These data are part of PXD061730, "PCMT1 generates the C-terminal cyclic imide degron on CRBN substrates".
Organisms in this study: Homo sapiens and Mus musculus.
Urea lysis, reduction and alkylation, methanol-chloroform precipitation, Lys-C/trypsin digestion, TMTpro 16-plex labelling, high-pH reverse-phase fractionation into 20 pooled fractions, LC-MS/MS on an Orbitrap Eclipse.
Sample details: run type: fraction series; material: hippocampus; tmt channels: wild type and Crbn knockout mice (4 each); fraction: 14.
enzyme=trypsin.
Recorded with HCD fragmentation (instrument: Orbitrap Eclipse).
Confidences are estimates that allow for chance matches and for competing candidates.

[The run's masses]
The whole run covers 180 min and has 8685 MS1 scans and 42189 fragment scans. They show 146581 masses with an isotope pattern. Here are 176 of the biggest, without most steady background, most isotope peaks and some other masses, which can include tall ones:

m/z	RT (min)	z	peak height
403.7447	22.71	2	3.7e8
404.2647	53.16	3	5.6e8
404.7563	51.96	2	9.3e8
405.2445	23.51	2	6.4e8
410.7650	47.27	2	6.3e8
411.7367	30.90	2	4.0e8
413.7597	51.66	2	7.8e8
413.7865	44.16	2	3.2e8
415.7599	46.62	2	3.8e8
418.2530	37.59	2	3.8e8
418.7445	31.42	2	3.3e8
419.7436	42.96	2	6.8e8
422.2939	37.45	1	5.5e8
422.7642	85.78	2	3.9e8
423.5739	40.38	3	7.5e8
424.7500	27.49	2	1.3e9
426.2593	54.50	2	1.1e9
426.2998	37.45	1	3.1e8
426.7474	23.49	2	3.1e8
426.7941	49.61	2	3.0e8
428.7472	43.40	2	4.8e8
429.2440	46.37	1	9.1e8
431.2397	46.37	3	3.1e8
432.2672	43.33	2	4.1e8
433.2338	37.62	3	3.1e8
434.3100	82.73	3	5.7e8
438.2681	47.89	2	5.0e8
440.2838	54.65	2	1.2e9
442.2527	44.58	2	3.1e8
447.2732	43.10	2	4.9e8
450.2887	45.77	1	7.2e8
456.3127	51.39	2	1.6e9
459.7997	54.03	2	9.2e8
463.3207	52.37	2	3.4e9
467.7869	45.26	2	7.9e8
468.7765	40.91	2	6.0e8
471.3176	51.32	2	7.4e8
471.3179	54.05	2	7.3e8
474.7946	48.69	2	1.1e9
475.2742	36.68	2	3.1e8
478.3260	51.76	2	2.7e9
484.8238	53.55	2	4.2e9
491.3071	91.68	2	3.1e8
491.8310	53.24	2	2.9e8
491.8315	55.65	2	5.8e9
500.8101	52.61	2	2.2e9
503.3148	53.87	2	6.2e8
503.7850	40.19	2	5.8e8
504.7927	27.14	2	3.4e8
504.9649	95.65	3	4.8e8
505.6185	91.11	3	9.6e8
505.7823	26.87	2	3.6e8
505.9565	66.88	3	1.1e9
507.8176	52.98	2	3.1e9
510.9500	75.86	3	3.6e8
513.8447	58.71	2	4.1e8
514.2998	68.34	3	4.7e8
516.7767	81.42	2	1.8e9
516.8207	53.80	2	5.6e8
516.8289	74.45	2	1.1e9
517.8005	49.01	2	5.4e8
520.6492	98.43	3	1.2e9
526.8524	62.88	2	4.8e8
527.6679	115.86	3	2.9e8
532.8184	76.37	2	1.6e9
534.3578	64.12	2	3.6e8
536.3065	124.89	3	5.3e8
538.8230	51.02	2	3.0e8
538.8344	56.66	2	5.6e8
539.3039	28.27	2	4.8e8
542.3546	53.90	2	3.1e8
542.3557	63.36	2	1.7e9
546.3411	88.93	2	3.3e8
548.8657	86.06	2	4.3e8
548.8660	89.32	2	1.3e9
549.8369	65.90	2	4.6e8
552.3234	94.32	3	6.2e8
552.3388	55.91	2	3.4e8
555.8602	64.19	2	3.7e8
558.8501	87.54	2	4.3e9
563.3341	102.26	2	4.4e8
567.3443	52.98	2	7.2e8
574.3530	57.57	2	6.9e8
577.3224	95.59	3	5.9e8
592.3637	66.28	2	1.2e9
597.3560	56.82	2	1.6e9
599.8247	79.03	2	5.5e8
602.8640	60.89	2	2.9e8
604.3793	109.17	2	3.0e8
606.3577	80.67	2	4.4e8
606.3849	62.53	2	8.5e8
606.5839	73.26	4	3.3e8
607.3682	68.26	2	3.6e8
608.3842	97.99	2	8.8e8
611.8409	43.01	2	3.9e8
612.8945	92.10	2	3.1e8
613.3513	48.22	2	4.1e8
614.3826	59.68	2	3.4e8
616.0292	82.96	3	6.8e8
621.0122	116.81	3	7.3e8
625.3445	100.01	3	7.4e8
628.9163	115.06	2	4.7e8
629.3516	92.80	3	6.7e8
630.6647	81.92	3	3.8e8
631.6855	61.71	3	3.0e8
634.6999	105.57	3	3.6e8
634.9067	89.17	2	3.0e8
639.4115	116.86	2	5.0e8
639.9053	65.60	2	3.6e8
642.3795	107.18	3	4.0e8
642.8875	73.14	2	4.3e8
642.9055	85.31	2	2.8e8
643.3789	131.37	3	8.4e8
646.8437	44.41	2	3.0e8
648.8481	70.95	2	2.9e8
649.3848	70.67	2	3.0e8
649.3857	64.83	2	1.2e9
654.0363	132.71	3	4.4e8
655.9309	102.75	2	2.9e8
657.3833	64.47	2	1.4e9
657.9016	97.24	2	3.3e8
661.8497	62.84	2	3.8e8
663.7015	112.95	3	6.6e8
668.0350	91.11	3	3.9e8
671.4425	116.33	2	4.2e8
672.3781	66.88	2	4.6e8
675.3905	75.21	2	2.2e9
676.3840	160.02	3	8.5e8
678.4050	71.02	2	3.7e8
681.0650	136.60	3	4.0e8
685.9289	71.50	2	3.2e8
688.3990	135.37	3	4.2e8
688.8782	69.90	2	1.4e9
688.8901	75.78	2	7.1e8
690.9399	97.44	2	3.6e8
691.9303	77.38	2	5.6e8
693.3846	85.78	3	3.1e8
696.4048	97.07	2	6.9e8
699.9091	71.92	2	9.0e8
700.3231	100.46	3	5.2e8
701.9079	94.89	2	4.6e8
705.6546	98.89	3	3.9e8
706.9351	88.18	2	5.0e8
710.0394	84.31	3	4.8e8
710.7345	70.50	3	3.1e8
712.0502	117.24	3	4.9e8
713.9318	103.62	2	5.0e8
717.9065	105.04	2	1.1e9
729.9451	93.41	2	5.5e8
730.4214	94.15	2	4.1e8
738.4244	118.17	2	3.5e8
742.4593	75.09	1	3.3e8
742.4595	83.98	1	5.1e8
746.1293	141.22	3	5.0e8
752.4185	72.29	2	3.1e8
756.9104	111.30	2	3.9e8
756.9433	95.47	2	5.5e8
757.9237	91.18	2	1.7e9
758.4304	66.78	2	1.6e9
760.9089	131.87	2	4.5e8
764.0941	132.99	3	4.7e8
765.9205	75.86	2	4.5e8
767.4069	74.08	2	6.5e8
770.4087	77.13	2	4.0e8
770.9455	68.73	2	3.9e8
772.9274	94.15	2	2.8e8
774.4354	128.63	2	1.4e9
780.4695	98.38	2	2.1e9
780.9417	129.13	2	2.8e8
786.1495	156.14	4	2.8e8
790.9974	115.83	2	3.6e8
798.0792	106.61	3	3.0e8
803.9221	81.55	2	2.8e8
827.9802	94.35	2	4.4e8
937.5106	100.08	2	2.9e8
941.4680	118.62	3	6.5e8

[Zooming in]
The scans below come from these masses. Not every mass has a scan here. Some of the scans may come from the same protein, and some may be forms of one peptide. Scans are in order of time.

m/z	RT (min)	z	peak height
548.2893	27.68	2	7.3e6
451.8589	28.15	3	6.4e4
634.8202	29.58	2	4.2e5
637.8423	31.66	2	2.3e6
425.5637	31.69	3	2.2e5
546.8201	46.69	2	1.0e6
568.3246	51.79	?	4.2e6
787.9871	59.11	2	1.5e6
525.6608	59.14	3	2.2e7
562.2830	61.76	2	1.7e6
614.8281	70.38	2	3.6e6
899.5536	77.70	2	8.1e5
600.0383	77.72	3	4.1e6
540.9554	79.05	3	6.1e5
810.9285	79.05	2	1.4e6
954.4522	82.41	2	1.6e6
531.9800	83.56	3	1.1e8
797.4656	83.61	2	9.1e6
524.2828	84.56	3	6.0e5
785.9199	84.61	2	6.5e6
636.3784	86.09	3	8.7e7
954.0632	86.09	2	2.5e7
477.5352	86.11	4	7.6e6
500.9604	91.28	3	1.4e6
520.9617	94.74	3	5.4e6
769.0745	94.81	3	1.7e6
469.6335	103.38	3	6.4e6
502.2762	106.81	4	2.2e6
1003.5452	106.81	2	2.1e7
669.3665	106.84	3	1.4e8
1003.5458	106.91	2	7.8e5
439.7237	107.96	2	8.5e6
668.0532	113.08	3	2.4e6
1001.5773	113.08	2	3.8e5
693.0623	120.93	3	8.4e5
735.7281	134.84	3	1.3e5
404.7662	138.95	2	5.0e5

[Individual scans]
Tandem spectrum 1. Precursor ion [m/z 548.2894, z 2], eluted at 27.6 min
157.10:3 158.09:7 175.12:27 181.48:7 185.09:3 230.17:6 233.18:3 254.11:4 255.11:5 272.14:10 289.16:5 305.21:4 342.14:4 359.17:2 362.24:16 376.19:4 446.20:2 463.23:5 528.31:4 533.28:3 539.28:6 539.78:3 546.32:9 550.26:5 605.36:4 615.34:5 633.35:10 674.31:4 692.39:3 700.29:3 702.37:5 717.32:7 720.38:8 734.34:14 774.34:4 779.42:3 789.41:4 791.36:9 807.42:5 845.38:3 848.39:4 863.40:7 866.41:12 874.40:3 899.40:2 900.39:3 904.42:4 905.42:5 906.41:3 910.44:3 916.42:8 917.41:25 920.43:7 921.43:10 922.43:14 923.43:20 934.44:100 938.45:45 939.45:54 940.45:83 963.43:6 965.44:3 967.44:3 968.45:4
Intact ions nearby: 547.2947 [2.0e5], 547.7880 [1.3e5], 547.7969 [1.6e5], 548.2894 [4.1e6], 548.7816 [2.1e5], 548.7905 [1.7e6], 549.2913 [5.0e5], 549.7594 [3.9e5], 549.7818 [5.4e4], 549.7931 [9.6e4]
Putative peptide: (tmtpro)-GPSSSSNR [99%]
Protein: Ras association (RalGDS/AF-6) and pleckstrin homology domains 1 (Raph1, F2Z3U3)
Explained peaks:
y1-NH3+ 158.09
y1+ 175.12
y2-NH3+ 272.14
y2+ 289.16
tag ion 305.21
y3-NH3+ 359.17
b1+ 362.24
y3+ 376.19
y4-NH3+ 446.20
y4+ 463.23
b3-H2O+ 528.31
prec-H2O++ 539.28
prec-NH3++ 539.78
b3+ 546.32
y5+ 550.26
a4+ 605.36
b4-H2O+ 615.34
b4+ 633.35
a5+ 692.39
b5-H2O+ 702.37
y7-NH3+ 717.32
b5+ 720.38
y7+ 734.34
a6+ 779.42
b6-H2O+ 789.41
b6+ 807.42

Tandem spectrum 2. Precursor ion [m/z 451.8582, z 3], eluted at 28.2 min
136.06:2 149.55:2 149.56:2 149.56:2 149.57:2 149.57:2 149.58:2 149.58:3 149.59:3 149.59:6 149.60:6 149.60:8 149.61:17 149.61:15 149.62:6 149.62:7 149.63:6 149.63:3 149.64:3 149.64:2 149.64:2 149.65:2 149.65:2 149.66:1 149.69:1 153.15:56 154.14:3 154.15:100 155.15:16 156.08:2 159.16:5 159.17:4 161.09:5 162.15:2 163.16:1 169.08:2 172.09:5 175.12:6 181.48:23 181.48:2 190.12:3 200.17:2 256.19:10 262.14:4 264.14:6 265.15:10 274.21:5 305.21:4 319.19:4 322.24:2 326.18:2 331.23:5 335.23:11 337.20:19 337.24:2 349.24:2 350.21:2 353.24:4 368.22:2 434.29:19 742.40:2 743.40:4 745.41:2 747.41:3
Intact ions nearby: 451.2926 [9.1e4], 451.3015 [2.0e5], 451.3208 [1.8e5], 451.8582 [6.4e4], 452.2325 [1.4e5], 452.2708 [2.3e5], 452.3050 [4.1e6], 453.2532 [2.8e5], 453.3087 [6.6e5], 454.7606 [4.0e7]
Putative peptide: unknown

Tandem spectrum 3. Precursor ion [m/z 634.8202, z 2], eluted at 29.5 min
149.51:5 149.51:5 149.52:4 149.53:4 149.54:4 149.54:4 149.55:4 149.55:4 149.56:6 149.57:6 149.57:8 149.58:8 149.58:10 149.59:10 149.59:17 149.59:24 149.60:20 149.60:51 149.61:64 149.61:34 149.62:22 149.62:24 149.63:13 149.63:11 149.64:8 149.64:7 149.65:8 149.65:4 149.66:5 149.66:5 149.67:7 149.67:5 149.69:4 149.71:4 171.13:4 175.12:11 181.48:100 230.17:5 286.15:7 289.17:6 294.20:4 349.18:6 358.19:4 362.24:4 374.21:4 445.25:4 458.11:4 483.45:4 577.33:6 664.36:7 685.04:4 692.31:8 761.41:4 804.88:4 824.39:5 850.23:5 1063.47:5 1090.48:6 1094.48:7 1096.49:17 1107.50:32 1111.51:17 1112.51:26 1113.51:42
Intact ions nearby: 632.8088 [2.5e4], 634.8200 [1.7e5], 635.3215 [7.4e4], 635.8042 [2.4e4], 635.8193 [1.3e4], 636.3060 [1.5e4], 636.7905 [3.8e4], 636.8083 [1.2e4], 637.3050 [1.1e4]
Putative peptide: (tmtpro)-GGGTSC(cam)AAQR [80%]
Protein: Uracil nucleotide/cysteinyl leukotriene receptor (Gpr17, Q6NS65), if the peptide is right
Explained peaks:
y1+ 175.12
y2-NH3+ 286.15
b1+ 362.24
y3+ 374.21
y4+ 445.25
b4+ 577.33
b5+ 664.36
y6+ 692.31
b6+ 824.39

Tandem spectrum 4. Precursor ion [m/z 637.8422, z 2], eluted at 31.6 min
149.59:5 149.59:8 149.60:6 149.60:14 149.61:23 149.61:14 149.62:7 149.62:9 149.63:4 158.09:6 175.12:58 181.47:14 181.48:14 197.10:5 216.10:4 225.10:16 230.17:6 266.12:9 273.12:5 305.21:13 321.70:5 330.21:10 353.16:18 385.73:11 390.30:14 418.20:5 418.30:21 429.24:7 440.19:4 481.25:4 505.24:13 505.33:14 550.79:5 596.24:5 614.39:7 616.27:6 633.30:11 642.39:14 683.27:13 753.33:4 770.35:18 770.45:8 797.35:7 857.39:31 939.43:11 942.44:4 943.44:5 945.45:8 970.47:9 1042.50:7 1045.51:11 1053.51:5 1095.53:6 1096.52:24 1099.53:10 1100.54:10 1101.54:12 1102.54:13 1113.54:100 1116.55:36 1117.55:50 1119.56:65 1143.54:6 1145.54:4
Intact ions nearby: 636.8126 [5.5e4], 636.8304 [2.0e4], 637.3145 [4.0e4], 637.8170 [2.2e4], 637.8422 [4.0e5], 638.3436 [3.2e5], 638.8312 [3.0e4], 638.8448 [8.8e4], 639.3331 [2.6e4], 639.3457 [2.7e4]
Putative peptide: (tmtpro)-ISHQSQDR [99%]
Protein: 14 kDa phosphohistidine phosphatase (Phpt1, Q9DAK9)
Explained peaks:
y1-NH3+ 158.09
y1+ 175.12
y2-NH3+ 273.12
tag ion 305.21
internal-SHQ 353.16
b4++ 385.73
a1+ 390.30
y3+ 418.20
b1+ 418.30
b5++ 429.24
internal-SHQS 440.19
y4+ 505.24
b2+ 505.33
b7++ 550.79
a3+ 614.39
y5-NH3+ 616.27
y5+ 633.30
b3+ 642.39
y6-NH3+ 753.33
y6+ 770.35
b4+ 770.45
y7+ 857.39

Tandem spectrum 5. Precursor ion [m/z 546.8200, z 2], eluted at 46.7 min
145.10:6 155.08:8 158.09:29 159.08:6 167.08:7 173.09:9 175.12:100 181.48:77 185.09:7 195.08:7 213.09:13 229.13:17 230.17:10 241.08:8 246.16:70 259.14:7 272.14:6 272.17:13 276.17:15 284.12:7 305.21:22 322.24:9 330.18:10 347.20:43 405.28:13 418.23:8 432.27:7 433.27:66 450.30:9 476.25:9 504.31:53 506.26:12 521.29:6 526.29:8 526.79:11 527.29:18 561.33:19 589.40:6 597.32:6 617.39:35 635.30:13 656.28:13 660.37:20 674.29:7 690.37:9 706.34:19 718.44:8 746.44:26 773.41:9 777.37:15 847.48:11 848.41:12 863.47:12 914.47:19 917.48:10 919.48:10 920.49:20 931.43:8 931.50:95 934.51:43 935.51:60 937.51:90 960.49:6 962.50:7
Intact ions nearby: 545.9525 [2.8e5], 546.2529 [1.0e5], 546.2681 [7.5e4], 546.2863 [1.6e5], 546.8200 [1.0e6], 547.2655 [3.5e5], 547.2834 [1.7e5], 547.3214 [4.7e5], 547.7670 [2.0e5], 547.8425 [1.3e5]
Putative peptide: (tmtpro)-QAIETAR [99%]
Protein: Ubiquitin-conjugating enzyme E2 N (Ube2n, P61089) (or a close relative)
Explained peaks:
y1-NH3+ 158.09
y1+ 175.12
y2-NH3+ 229.13
y2+ 246.16
tag ion 305.21
y3-NH3+ 330.18
y3+ 347.20
a1+ 405.28
b1+ 433.27
y4+ 476.25
b2+ 504.31
a3+ 589.40
b3+ 617.39
y6+ 660.37
a4+ 718.44
b4+ 746.44
b5+ 847.48

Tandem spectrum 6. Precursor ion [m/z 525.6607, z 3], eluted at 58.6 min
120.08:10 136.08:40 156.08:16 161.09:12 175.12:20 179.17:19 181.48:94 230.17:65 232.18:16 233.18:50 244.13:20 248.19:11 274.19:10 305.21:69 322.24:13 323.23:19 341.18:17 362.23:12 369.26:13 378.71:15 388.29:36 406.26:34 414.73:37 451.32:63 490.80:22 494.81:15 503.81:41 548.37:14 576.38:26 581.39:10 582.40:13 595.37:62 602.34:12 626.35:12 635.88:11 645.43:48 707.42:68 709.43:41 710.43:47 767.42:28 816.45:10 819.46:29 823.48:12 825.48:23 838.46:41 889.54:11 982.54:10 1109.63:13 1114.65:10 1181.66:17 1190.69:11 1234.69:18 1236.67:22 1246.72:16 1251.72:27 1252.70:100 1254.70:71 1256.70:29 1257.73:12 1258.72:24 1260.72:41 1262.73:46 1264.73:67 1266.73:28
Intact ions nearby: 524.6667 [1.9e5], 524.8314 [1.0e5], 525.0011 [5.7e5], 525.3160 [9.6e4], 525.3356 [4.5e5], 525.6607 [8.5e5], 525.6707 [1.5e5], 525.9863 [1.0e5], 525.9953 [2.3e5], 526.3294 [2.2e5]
Putative peptide: (tmtpro)-K(tmtpro)AGDGSK(tmtpro) [90%]
Protein: F-actin-capping protein subunit beta (Capzb, P47757)
Explained peaks:
tag ion 305.21
b1++ 369.26
y1+ 451.32
b4++ 490.80
y3+ 595.37
y5+ 767.42
y6+ 838.46

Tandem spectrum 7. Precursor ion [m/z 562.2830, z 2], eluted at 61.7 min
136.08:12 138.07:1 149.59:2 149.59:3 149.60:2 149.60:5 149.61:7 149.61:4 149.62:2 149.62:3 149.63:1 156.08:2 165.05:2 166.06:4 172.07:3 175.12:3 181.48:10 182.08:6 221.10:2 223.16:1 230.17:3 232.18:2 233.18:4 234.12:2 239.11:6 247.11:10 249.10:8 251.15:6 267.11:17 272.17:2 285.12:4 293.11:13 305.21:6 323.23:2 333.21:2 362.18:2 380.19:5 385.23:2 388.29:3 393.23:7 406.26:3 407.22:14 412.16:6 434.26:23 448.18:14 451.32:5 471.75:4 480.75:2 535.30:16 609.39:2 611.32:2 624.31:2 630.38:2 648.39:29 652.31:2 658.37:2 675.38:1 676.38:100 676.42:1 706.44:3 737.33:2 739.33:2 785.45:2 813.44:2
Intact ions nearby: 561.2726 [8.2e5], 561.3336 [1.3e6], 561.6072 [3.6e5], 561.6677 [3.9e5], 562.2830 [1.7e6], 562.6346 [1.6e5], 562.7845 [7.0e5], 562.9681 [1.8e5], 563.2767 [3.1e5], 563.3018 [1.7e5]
Putative peptide: unidentified

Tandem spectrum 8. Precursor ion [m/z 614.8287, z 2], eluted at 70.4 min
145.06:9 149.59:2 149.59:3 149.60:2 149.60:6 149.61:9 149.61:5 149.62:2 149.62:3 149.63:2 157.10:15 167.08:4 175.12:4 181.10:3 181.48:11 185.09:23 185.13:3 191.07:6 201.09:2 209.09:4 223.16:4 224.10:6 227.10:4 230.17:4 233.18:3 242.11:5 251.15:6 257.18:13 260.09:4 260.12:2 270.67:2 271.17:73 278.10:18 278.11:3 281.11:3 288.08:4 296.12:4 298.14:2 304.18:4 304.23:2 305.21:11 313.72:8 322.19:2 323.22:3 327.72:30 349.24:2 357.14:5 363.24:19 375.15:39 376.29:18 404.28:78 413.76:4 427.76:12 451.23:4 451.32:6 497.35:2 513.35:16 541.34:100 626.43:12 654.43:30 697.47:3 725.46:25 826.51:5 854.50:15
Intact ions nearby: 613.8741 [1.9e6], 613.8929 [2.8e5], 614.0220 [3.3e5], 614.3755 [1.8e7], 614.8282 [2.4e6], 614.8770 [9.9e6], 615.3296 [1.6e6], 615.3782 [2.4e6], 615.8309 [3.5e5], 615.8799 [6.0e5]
Putative peptide: (tmtpro)-VHLAEPSGD [99%]
Protein: 14 kDa phosphohistidine phosphatase (Phpt1, Q9DAK9)
Explained peaks:
internal-SG 145.06
internal-PS-CO 157.10
internal-PS-H2O 167.08
internal-PS 185.09
internal-LA 185.13
y2+ 191.07
internal-AE 201.09
internal-EP-H2O 209.09
internal-HL-CO 223.16
internal-PSG-H2O 224.10
internal-EP 227.10
internal-PSG 242.11
internal-HL 251.15
y3-H2O+ 260.09
y3+ 278.10
internal-AEP 298.14
tag ion 305.21
internal-HLA 322.19
y4-H2O+ 357.14
b4++ 363.24
y4+ 375.15
a1+ 376.29
b1+ 404.28
b5++ 427.76
internal-HLAE 451.23
a2+ 513.35
b2+ 541.34
a3+ 626.43
b3+ 654.43
a4+ 697.47
b4+ 725.46
a5+ 826.51
b5+ 854.50

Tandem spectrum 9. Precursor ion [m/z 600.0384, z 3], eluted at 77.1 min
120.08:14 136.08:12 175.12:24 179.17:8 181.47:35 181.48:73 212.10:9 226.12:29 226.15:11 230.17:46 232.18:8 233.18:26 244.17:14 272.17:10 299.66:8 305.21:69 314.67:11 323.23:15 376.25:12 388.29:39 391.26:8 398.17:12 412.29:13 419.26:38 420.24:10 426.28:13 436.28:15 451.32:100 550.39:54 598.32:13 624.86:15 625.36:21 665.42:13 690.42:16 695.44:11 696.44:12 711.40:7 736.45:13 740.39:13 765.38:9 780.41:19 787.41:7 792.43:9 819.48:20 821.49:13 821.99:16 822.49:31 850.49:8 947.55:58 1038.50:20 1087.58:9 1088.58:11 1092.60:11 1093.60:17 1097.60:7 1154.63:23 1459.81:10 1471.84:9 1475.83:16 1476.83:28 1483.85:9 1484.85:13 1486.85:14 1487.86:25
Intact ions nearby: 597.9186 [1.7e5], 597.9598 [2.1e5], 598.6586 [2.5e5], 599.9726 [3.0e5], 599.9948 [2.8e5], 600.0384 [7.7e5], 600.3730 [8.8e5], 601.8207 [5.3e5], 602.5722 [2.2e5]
Putative peptide: (tmtpro)-NK(tmtpro)PNADVK(tmtpro) [99%]
Protein: Glucose 1,6-bisphosphate synthase (Pgm2l1, Q8CAA7)
Explained peaks:
tag ion 305.21
a1+ 391.26
internal-PNAD 398.17
b1+ 419.26
b2++ 426.28
y1+ 451.32
y2+ 550.39
b6++ 624.86
b6++ isotope 625.36
y3+ 665.42
y7++ 690.42
y4+ 736.45
y5+ 850.49
y6+ 947.55

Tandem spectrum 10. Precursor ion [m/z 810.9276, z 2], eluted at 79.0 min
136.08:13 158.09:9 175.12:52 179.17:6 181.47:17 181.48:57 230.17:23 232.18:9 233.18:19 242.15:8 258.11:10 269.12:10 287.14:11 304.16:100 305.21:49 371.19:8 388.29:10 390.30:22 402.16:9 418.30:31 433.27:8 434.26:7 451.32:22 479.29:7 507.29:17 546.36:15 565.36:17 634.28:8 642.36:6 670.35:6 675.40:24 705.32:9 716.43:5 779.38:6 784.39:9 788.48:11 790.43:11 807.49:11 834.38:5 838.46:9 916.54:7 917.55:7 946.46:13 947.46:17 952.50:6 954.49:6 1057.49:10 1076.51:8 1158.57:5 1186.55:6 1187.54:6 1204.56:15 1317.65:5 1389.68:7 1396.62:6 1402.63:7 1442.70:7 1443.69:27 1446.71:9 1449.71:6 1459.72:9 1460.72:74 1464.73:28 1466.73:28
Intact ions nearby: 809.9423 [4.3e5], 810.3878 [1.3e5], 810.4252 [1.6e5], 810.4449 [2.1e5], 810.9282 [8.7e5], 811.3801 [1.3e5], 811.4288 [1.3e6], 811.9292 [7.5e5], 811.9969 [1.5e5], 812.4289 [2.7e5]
Putative peptide: (tmtpro)-IQELQASQDER [99%]
Protein: Mitotic spindle assembly checkpoint protein MAD1 (Mad1l1, Q9WTX8)
Explained peaks:
y1-NH3+ 158.09
y1+ 175.12
y2-NH3+ 287.14
y2+ 304.16
tag ion 305.21
internal-QEL 371.19
a1+ 390.30
y3-NH3+ 402.16
b1+ 418.30
b2+ 546.36
y5+ 634.28
b3+ 675.40
y6+ 705.32
b4+ 788.48
b5+ 916.54
b5+ isotope 917.55
y8+ 946.46
y9-H2O+ 1057.49

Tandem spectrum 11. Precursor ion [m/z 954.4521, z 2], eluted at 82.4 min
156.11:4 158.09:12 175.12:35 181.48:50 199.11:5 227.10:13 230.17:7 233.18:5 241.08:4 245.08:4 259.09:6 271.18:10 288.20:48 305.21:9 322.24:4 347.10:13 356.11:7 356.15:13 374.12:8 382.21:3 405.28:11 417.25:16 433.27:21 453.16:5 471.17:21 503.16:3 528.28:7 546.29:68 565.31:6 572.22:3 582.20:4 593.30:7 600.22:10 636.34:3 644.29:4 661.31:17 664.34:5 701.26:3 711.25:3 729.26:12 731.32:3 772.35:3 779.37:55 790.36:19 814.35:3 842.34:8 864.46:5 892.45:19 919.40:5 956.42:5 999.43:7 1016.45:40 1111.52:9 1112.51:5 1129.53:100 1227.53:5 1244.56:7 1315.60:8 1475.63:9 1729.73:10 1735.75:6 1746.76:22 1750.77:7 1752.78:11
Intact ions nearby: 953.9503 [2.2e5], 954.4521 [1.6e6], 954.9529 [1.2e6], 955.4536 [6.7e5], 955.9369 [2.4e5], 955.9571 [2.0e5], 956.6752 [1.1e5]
Putative peptide: (tmtpro)-QC(cam)ADLPEEDEELR [99%]
Protein: Vacuolar protein sorting-associated protein 18 homolog (Vps18, Q8R307)
Explained peaks:
y1-NH3+ 158.09
y1+ 175.12
internal-PE-CO 199.11
internal-PE 227.10
internal-EE-H2O 241.08
internal-ED 245.08
internal-EE 259.09
y2-NH3+ 271.18
y2+ 288.20
tag ion 305.21
internal-C(cam)AD 347.10
internal-EED-H2O 356.11
internal-PEE 356.15
internal-EED 374.12
a1+ 405.28
y3+ 417.25
b1+ 433.27
internal-PEED 471.17
internal-EEDE 503.16
y4-H2O+ 528.28
y4+ 546.29
a2+ 565.31
b2+ 593.30
internal-PEEDE 600.22
a3+ 636.34
y5-NH3+ 644.29
y5+ 661.31
b3+ 664.34
internal-PEEDEE 729.26
y6-H2O+ 772.35
b4+ 779.37
y6+ 790.36
a5+ 864.46
b5+ 892.45
y7+ 919.40
y8-NH3+ 999.43
y8+ 1016.45
y9-H2O+ 1111.52
y9-NH3+ 1112.51
y9+ 1129.53
y10-NH3+ 1227.53
y10+ 1244.56
y11+ 1315.60
y12+ 1475.63

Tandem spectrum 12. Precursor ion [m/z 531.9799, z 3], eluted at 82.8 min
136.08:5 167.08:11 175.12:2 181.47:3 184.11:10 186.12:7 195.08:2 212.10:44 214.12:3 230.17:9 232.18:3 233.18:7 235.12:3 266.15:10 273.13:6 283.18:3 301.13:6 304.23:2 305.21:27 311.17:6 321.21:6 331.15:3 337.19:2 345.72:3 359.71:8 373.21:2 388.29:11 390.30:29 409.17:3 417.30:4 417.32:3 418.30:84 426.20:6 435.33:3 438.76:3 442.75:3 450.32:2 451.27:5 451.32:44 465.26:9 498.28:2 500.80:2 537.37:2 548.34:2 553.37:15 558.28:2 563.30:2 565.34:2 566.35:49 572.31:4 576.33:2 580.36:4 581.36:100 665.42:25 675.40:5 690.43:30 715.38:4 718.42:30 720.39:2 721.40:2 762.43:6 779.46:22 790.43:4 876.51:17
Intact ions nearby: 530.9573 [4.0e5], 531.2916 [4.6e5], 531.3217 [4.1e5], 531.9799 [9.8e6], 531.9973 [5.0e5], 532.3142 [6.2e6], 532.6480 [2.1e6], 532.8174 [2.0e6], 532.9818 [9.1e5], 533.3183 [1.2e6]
Putative peptide: (tmtpro)-IYHPNVDK(tmtpro) [99%]
Protein: Ubiquitin-conjugating enzyme E2 N (Ube2n, P61089) (or a close relative)
Explained peaks:
imm. Y 136.08
internal-PN-CO 184.11
internal-NV-CO 186.12
internal-PN 212.10
internal-NV 214.12
internal-HP 235.12
internal-YH-CO 273.13
internal-YH 301.13
tag ion 305.21
internal-PNV 311.17
b3++ 359.71
a1+ 390.30
b1+ 418.30
internal-PNVD 426.20
y5++ 438.76
y1+ 451.32
b5++ 465.26
y6-H2O++ 498.28
y2-H2O+ 548.34
a2+ 553.37
b7-H2O++ 563.30
y2+ 566.35
b7++ 572.31
b2+ 581.36
y3+ 665.42
a3+ 690.43
b3+ 718.42
y4-NH3+ 762.43
y4+ 779.46
y5+ 876.51

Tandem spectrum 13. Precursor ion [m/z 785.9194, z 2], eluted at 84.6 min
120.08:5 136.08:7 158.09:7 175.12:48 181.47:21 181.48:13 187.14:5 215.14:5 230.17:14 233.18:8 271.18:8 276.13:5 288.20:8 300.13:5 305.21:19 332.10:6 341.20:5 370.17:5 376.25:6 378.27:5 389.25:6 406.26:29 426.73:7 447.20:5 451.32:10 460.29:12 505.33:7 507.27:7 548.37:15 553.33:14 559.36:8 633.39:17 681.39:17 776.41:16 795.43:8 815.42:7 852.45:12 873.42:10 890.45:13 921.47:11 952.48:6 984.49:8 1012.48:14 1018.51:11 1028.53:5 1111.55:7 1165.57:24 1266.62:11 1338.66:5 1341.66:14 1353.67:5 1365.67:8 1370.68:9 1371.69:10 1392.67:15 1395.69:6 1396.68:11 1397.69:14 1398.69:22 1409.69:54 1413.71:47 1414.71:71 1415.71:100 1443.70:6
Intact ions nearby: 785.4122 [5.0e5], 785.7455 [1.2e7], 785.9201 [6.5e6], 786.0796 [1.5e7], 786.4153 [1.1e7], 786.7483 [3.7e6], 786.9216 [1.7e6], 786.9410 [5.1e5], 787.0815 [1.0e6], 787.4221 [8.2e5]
Putative peptide: (tmtpro)-TFQNGC(cam)VATLR [99%]
Protein: Glucose 1,6-bisphosphate synthase (Pgm2l1, Q8CAA7)
Explained peaks:
imm. F 120.08
y1-NH3+ 158.09
y1+ 175.12
y2-NH3+ 271.18
y2+ 288.20
internal-QNG 300.13
tag ion 305.21
internal-NGC(cam) 332.10
a1+ 378.27
y3+ 389.25
b1+ 406.26
internal-FQNG 447.20
y4+ 460.29
b2+ 553.33
y5+ 559.36
b3+ 681.39
y7+ 776.41
b4+ 795.43
b5+ 852.45
y8-NH3+ 873.42
y8+ 890.45
a6+ 984.49
b6+ 1012.48
y9+ 1018.51
b7+ 1111.55
y10+ 1165.57

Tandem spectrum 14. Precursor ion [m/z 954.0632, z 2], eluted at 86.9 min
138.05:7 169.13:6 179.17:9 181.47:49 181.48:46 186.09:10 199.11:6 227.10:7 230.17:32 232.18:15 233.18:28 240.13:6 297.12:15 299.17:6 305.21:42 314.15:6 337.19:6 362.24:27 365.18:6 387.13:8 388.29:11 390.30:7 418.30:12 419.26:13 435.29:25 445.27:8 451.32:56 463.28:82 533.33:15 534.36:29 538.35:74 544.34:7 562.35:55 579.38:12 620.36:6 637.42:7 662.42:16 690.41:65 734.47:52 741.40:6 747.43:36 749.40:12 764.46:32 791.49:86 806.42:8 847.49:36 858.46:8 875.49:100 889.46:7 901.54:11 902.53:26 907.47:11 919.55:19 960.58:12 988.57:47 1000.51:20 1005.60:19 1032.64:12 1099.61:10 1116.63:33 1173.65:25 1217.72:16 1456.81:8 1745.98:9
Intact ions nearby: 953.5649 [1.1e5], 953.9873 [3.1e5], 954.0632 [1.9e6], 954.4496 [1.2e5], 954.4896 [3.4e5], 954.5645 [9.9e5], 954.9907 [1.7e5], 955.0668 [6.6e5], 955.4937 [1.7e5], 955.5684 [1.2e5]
Putative peptide: (tmtpro)-GTVQGQLQGPVSK(tmtpro) [99%]
Protein: Acylphosphatase-1 (Acyp1, P56376)
Explained peaks:
internal-QG 186.09
internal-GQL 299.17
tag ion 305.21
internal-QGQ 314.15
b1+ 362.24
a2+ 435.29
b2-H2O+ 445.27
y1+ 451.32
b2+ 463.28
a3+ 534.36
y2+ 538.35
b3-H2O+ 544.34
b3+ 562.35
y3+ 637.42
a4+ 662.42
b4+ 690.41
y4+ 734.47
b5+ 747.43
y5+ 791.49
a6+ 847.49
b6-NH3+ 858.46
b6+ 875.49
y6-H2O+ 901.54
y6-NH3+ 902.53
y6+ 919.55
a7+ 960.58
b7+ 988.57
y7+ 1032.64
b8-NH3+ 1099.61
b8+ 1116.63
b9+ 1173.65
y9+ 1217.72
b12+ 1456.81

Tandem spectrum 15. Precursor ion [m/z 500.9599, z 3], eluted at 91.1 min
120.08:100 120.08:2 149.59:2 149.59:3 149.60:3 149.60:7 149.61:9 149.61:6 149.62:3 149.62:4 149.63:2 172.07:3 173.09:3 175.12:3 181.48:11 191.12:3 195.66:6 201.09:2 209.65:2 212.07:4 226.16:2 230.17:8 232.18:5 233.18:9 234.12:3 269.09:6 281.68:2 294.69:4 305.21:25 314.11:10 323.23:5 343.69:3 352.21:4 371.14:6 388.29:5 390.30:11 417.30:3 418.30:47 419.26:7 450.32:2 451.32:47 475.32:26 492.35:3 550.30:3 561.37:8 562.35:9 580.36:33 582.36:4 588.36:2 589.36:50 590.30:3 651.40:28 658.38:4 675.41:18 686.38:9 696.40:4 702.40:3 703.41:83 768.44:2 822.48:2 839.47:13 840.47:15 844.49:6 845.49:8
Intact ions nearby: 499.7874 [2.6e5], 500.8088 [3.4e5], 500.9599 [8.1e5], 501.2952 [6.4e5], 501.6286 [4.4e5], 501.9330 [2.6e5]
Putative peptide: (tmtpro)-LGNNFAEK(tmtpro) [99%]
Protein: Neuronal vesicle trafficking-associated protein 1 (Nsg1, Q62092)
Explained peaks:
imm. F 120.08
internal-GN 172.07
internal-AE-CO 173.09
internal-AE 201.09
y1++ 226.16
y2-H2O++ 281.68
tag ion 305.21
a1+ 390.30
b1+ 418.30
y1+ 451.32
b2+ 475.32
a3+ 561.37
y2-H2O+ 562.35
y2+ 580.36
b3+ 589.36
y3+ 651.40
a4+ 675.41
b4-NH3+ 686.38
b4+ 703.41

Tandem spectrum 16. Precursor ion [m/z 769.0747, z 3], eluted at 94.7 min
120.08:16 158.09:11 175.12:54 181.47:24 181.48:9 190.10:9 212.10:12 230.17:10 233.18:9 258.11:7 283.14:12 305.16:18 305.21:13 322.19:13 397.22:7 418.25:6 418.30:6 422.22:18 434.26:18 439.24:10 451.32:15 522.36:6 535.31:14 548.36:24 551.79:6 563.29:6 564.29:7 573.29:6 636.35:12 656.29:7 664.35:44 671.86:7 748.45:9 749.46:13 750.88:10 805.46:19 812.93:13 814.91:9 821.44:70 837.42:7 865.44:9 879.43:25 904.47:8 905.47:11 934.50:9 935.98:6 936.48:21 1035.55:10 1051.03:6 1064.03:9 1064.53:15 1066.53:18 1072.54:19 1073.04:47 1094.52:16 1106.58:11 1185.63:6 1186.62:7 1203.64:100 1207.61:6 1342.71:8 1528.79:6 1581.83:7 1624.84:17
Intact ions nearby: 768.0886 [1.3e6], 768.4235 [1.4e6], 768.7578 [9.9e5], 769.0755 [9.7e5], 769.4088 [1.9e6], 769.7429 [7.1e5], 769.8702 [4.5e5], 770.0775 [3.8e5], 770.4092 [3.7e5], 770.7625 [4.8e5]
Putative peptide: (tmtpro)-ETEPGQRPATEQELLFR [99%]
Protein: Histone deacetylase 4 (Hdac4, Q6NZM9)
Explained peaks:
imm. F 120.08
y1-NH3+ 158.09
y1+ 175.12
internal-EQ 258.11
internal-PGQ 283.14
y2-NH3+ 305.16
tag ion 305.21
y2+ 322.19
y3-NH3+ 418.25
b1+ 434.26
internal-PGQR 439.24
b2+ 535.31
y4+ 548.36
b7++ 551.79
a3+ 636.35
internal-PATEQE 656.29
b3+ 664.35
y11-NH3++ 671.86
b11++ 750.88
y6+ 805.46
y14-NH3++ 812.93
b12++ 814.91
y14++ 821.44
b13++ 879.43
y7+ 934.50
b14++ 935.98
y16++ 936.48
y8+ 1035.55
y9+ 1106.58
y10-H2O+ 1185.63
y10-NH3+ 1186.62
y10+ 1203.64
y11-NH3+ 1342.71
y14-NH3+ 1624.84

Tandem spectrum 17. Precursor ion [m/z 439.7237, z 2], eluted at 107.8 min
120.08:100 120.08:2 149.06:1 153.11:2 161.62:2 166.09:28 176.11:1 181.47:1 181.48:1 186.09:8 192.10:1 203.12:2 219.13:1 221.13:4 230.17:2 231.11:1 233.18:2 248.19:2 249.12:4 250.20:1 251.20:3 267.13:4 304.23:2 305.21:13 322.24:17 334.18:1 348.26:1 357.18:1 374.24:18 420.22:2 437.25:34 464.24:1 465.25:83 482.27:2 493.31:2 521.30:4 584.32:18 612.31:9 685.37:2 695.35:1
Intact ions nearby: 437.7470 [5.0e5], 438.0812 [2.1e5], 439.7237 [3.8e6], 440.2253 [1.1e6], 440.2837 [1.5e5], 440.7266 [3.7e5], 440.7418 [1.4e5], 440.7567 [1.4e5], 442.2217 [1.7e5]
Putative peptide: none found

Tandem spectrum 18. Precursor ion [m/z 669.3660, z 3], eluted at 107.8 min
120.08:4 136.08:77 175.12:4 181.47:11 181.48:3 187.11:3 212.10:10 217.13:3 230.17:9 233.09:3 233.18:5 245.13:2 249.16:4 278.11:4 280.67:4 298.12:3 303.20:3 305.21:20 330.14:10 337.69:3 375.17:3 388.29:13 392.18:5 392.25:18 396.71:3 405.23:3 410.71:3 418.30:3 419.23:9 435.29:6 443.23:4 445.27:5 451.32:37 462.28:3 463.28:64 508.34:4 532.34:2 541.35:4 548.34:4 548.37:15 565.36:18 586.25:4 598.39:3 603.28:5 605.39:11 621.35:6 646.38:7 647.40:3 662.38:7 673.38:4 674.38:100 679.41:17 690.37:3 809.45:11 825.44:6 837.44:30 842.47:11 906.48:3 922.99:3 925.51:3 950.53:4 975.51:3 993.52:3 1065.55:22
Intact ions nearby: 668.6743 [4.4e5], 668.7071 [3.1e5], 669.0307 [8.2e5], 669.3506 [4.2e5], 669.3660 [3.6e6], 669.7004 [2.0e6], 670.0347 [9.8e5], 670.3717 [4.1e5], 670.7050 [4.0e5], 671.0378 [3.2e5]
Putative peptide: (tmtpro)-SAPNYLDVYNNK(tmtpro) [99%]
Protein: Protein phosphatase 3 catalytic subunit alpha (Ppp3ca, P63328) (or a close relative)
Explained peaks:
imm. Y 136.08
internal-PN 212.10
internal-NY 278.11
tag ion 305.21
internal-PNY 375.17
internal-YLD 392.18
b1+ 392.25
a2+ 435.29
b2-H2O+ 445.27
y1+ 451.32
b2+ 463.28
a3+ 532.34
y2-NH3+ 548.34
y2+ 565.36
internal-PNYLD 603.28
a4+ 646.38
y3-NH3+ 662.38
b4+ 674.38
y3+ 679.41
a5+ 809.45
y4-NH3+ 825.44
b5+ 837.44
y4+ 842.47
b6+ 950.53
b7+ 1065.55

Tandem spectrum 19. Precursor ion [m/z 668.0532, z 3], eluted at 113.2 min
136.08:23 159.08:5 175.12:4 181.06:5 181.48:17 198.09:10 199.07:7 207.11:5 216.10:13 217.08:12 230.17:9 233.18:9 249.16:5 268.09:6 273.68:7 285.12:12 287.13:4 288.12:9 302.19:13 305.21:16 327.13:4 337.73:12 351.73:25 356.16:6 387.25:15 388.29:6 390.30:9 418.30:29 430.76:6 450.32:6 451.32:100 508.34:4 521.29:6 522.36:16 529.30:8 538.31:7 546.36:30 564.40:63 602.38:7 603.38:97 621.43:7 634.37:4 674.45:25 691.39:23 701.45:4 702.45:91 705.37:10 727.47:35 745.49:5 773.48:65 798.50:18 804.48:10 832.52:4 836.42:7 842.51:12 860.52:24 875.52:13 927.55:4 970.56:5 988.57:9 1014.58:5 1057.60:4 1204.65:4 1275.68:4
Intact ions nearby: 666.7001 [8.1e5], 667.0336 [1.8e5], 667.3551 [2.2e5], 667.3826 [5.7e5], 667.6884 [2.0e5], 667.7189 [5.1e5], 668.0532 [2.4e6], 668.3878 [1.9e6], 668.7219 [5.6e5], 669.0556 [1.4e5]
Putative peptide: (tmtpro)-LQGVASQSEAYLK(tmtpro) [99%]
Protein: E3 ubiquitin-protein ligase TTC3 (Ttc3, O88196)
Explained peaks:
imm. Y 136.08
internal-AS 159.08
internal-SQ-H2O 198.09
internal-SE-H2O 199.07
internal-SQ 216.10
internal-SE 217.08
internal-ASQ 287.13
internal-SEA 288.12
tag ion 305.21
a1+ 390.30
b1+ 418.30
y1+ 451.32
b2+ 546.36
y2+ 564.40
b3+ 603.38
a4+ 674.45
b4+ 702.45
y3+ 727.47
a5+ 745.49
b5+ 773.48
y4+ 798.50
a6+ 832.52
b6-H2O+ 842.51
b6+ 860.52
y5+ 927.55
b7-H2O+ 970.56
b7+ 988.57
y6+ 1014.58
b8-H2O+ 1057.60
b9+ 1204.65
b10+ 1275.68

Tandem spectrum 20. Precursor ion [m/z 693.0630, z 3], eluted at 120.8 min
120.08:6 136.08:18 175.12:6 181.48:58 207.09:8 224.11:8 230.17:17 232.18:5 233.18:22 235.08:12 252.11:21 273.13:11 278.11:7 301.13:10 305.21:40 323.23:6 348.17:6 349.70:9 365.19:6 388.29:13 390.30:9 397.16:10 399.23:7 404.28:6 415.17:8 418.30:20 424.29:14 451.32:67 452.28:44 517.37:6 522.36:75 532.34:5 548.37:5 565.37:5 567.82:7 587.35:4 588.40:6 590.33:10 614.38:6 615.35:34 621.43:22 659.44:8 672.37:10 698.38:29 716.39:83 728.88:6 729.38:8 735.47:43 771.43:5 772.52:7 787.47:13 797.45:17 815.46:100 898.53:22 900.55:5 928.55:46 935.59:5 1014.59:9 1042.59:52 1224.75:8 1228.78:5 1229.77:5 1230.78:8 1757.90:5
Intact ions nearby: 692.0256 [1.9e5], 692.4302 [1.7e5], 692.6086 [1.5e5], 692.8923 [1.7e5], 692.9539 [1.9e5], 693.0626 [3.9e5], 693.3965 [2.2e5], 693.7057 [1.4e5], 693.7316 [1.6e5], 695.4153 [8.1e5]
Putative peptide: (tmtpro)-FYTVINHYNVAK(tmtpro) [99%]
Protein: Neuronal vesicle trafficking-associated protein 1 (Nsg1, Q62092)
Explained peaks:
imm. F 120.08
imm. Y 136.08
internal-NH-CO 224.11
internal-NH 252.11
internal-HY-CO 273.13
internal-YN 278.11
internal-HY 301.13
tag ion 305.21
internal-INH 365.19
internal-NHY 415.17
a1+ 424.29
y1+ 451.32
b1+ 452.28
y2+ 522.36
a2+ 587.35
b7++ 590.33
b2+ 615.35
y3+ 621.43
b3-H2O+ 698.38
b3+ 716.39
b9++ 728.88
b9++ isotope 729.38
y4+ 735.47
a4+ 787.47
b4-H2O+ 797.45
b4+ 815.46
y5+ 898.53
a5+ 900.55
b5+ 928.55
a6+ 1014.59
b6+ 1042.59

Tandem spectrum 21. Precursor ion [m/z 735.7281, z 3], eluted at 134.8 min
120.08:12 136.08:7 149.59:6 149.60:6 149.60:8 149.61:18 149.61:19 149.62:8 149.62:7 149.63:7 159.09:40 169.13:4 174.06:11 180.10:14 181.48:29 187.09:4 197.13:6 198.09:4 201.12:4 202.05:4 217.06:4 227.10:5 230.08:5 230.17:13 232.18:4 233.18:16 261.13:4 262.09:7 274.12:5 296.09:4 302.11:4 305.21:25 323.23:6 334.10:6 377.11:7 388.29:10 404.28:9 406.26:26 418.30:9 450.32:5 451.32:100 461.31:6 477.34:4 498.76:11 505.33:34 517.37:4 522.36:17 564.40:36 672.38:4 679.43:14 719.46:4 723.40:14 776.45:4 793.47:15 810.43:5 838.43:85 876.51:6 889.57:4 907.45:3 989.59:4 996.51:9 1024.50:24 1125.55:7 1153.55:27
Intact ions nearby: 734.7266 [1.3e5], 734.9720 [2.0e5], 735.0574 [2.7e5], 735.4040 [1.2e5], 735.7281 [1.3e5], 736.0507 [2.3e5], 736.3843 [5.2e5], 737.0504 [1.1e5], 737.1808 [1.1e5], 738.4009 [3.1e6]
Putative peptide: none found

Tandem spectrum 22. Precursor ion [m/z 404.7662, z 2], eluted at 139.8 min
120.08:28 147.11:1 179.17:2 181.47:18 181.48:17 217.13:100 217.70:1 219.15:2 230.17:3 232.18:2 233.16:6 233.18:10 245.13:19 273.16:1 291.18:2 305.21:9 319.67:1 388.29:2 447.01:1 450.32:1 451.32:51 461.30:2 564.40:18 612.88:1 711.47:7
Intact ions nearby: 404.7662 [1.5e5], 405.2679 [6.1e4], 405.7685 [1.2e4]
Putative peptide: no confident match

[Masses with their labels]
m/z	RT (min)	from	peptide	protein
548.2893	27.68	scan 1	(tmtpro)-GPSSSSNR	Raph1
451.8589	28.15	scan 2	no label	-
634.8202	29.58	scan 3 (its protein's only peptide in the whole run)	(tmtpro)-GGGTSC(cam)AAQR (uncertain)	Gpr17, if the peptide is right (rests on one peptide)
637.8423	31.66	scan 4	(tmtpro)-ISHQSQDR	Phpt1
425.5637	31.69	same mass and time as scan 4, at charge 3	(tmtpro)-ISHQSQDR	Phpt1
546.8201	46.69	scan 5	(tmtpro)-QAIETAR	Ube2n (or a close relative)
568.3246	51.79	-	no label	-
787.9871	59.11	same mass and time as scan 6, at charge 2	(tmtpro)-K(tmtpro)AGDGSK(tmtpro)	Capzb
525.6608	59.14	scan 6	(tmtpro)-K(tmtpro)AGDGSK(tmtpro)	Capzb
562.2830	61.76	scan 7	no label	-
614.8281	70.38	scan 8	(tmtpro)-VHLAEPSGD	Phpt1
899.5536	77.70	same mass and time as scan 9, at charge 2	(tmtpro)-NK(tmtpro)PNADVK(tmtpro)	Pgm2l1
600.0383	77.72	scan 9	(tmtpro)-NK(tmtpro)PNADVK(tmtpro)	Pgm2l1
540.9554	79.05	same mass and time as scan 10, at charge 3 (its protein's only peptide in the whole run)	(tmtpro)-IQELQASQDER	Mad1l1 (rests on one peptide)
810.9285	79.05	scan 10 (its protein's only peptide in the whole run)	(tmtpro)-IQELQASQDER	Mad1l1 (rests on one peptide)
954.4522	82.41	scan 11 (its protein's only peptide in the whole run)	(tmtpro)-QC(cam)ADLPEEDEELR	Vps18 (rests on one peptide)
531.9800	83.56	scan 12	(tmtpro)-IYHPNVDK(tmtpro)	Ube2n (or a close relative)
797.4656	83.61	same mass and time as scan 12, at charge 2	(tmtpro)-IYHPNVDK(tmtpro)	Ube2n (or a close relative)
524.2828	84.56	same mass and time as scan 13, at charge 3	(tmtpro)-TFQNGC(cam)VATLR	Pgm2l1
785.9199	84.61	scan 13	(tmtpro)-TFQNGC(cam)VATLR	Pgm2l1
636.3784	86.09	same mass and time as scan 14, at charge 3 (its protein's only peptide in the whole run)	(tmtpro)-GTVQGQLQGPVSK(tmtpro)	Acyp1 (rests on one peptide)
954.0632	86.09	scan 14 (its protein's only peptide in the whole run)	(tmtpro)-GTVQGQLQGPVSK(tmtpro)	Acyp1 (rests on one peptide)
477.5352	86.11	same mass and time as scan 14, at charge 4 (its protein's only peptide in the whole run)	(tmtpro)-GTVQGQLQGPVSK(tmtpro)	Acyp1 (rests on one peptide)
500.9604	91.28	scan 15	(tmtpro)-LGNNFAEK(tmtpro)	Nsg1
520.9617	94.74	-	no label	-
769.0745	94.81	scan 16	(tmtpro)-ETEPGQRPATEQELLFR	Hdac4
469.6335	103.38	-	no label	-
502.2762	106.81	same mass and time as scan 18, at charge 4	(tmtpro)-SAPNYLDVYNNK(tmtpro)	Ppp3ca (or a close relative)
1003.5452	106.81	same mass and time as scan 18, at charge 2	(tmtpro)-SAPNYLDVYNNK(tmtpro)	Ppp3ca (or a close relative)
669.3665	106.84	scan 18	(tmtpro)-SAPNYLDVYNNK(tmtpro)	Ppp3ca (or a close relative)
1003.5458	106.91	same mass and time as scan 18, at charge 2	(tmtpro)-SAPNYLDVYNNK(tmtpro)	Ppp3ca (or a close relative)
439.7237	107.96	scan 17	no label	-
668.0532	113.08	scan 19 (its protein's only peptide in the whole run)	(tmtpro)-LQGVASQSEAYLK(tmtpro)	Ttc3 (rests on one peptide)
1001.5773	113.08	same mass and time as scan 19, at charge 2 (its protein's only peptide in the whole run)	(tmtpro)-LQGVASQSEAYLK(tmtpro)	Ttc3 (rests on one peptide)
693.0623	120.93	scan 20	(tmtpro)-FYTVINHYNVAK(tmtpro)	Nsg1
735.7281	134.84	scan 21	no label	-
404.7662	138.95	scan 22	no label	-

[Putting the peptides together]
- Scans 4 and 8: 2 peptides of 14 kDa phosphohistidine phosphatase (Phpt1, Q9DAK9). These scans cover residues 26-34 and 78-85 of its 124 residues.
- Scans 5 and 12: 2 peptides of Ubiquitin-conjugating enzyme E2 N (Ube2n, P61089). These scans cover residues 75-82 and 135-141 of its 152 residues. Each could also come from a close relative.
- Scans 9 and 13: 2 peptides of Glucose 1,6-bisphosphate synthase (Pgm2l1, Q8CAA7). These scans cover residues 372-379 and 557-567 of its 621 residues.
- Scans 15 and 20: 2 peptides of Neuronal vesicle trafficking-associated protein 1 (Nsg1, Q62092). These scans cover residues 4-11 and 143-154 of its 185 residues.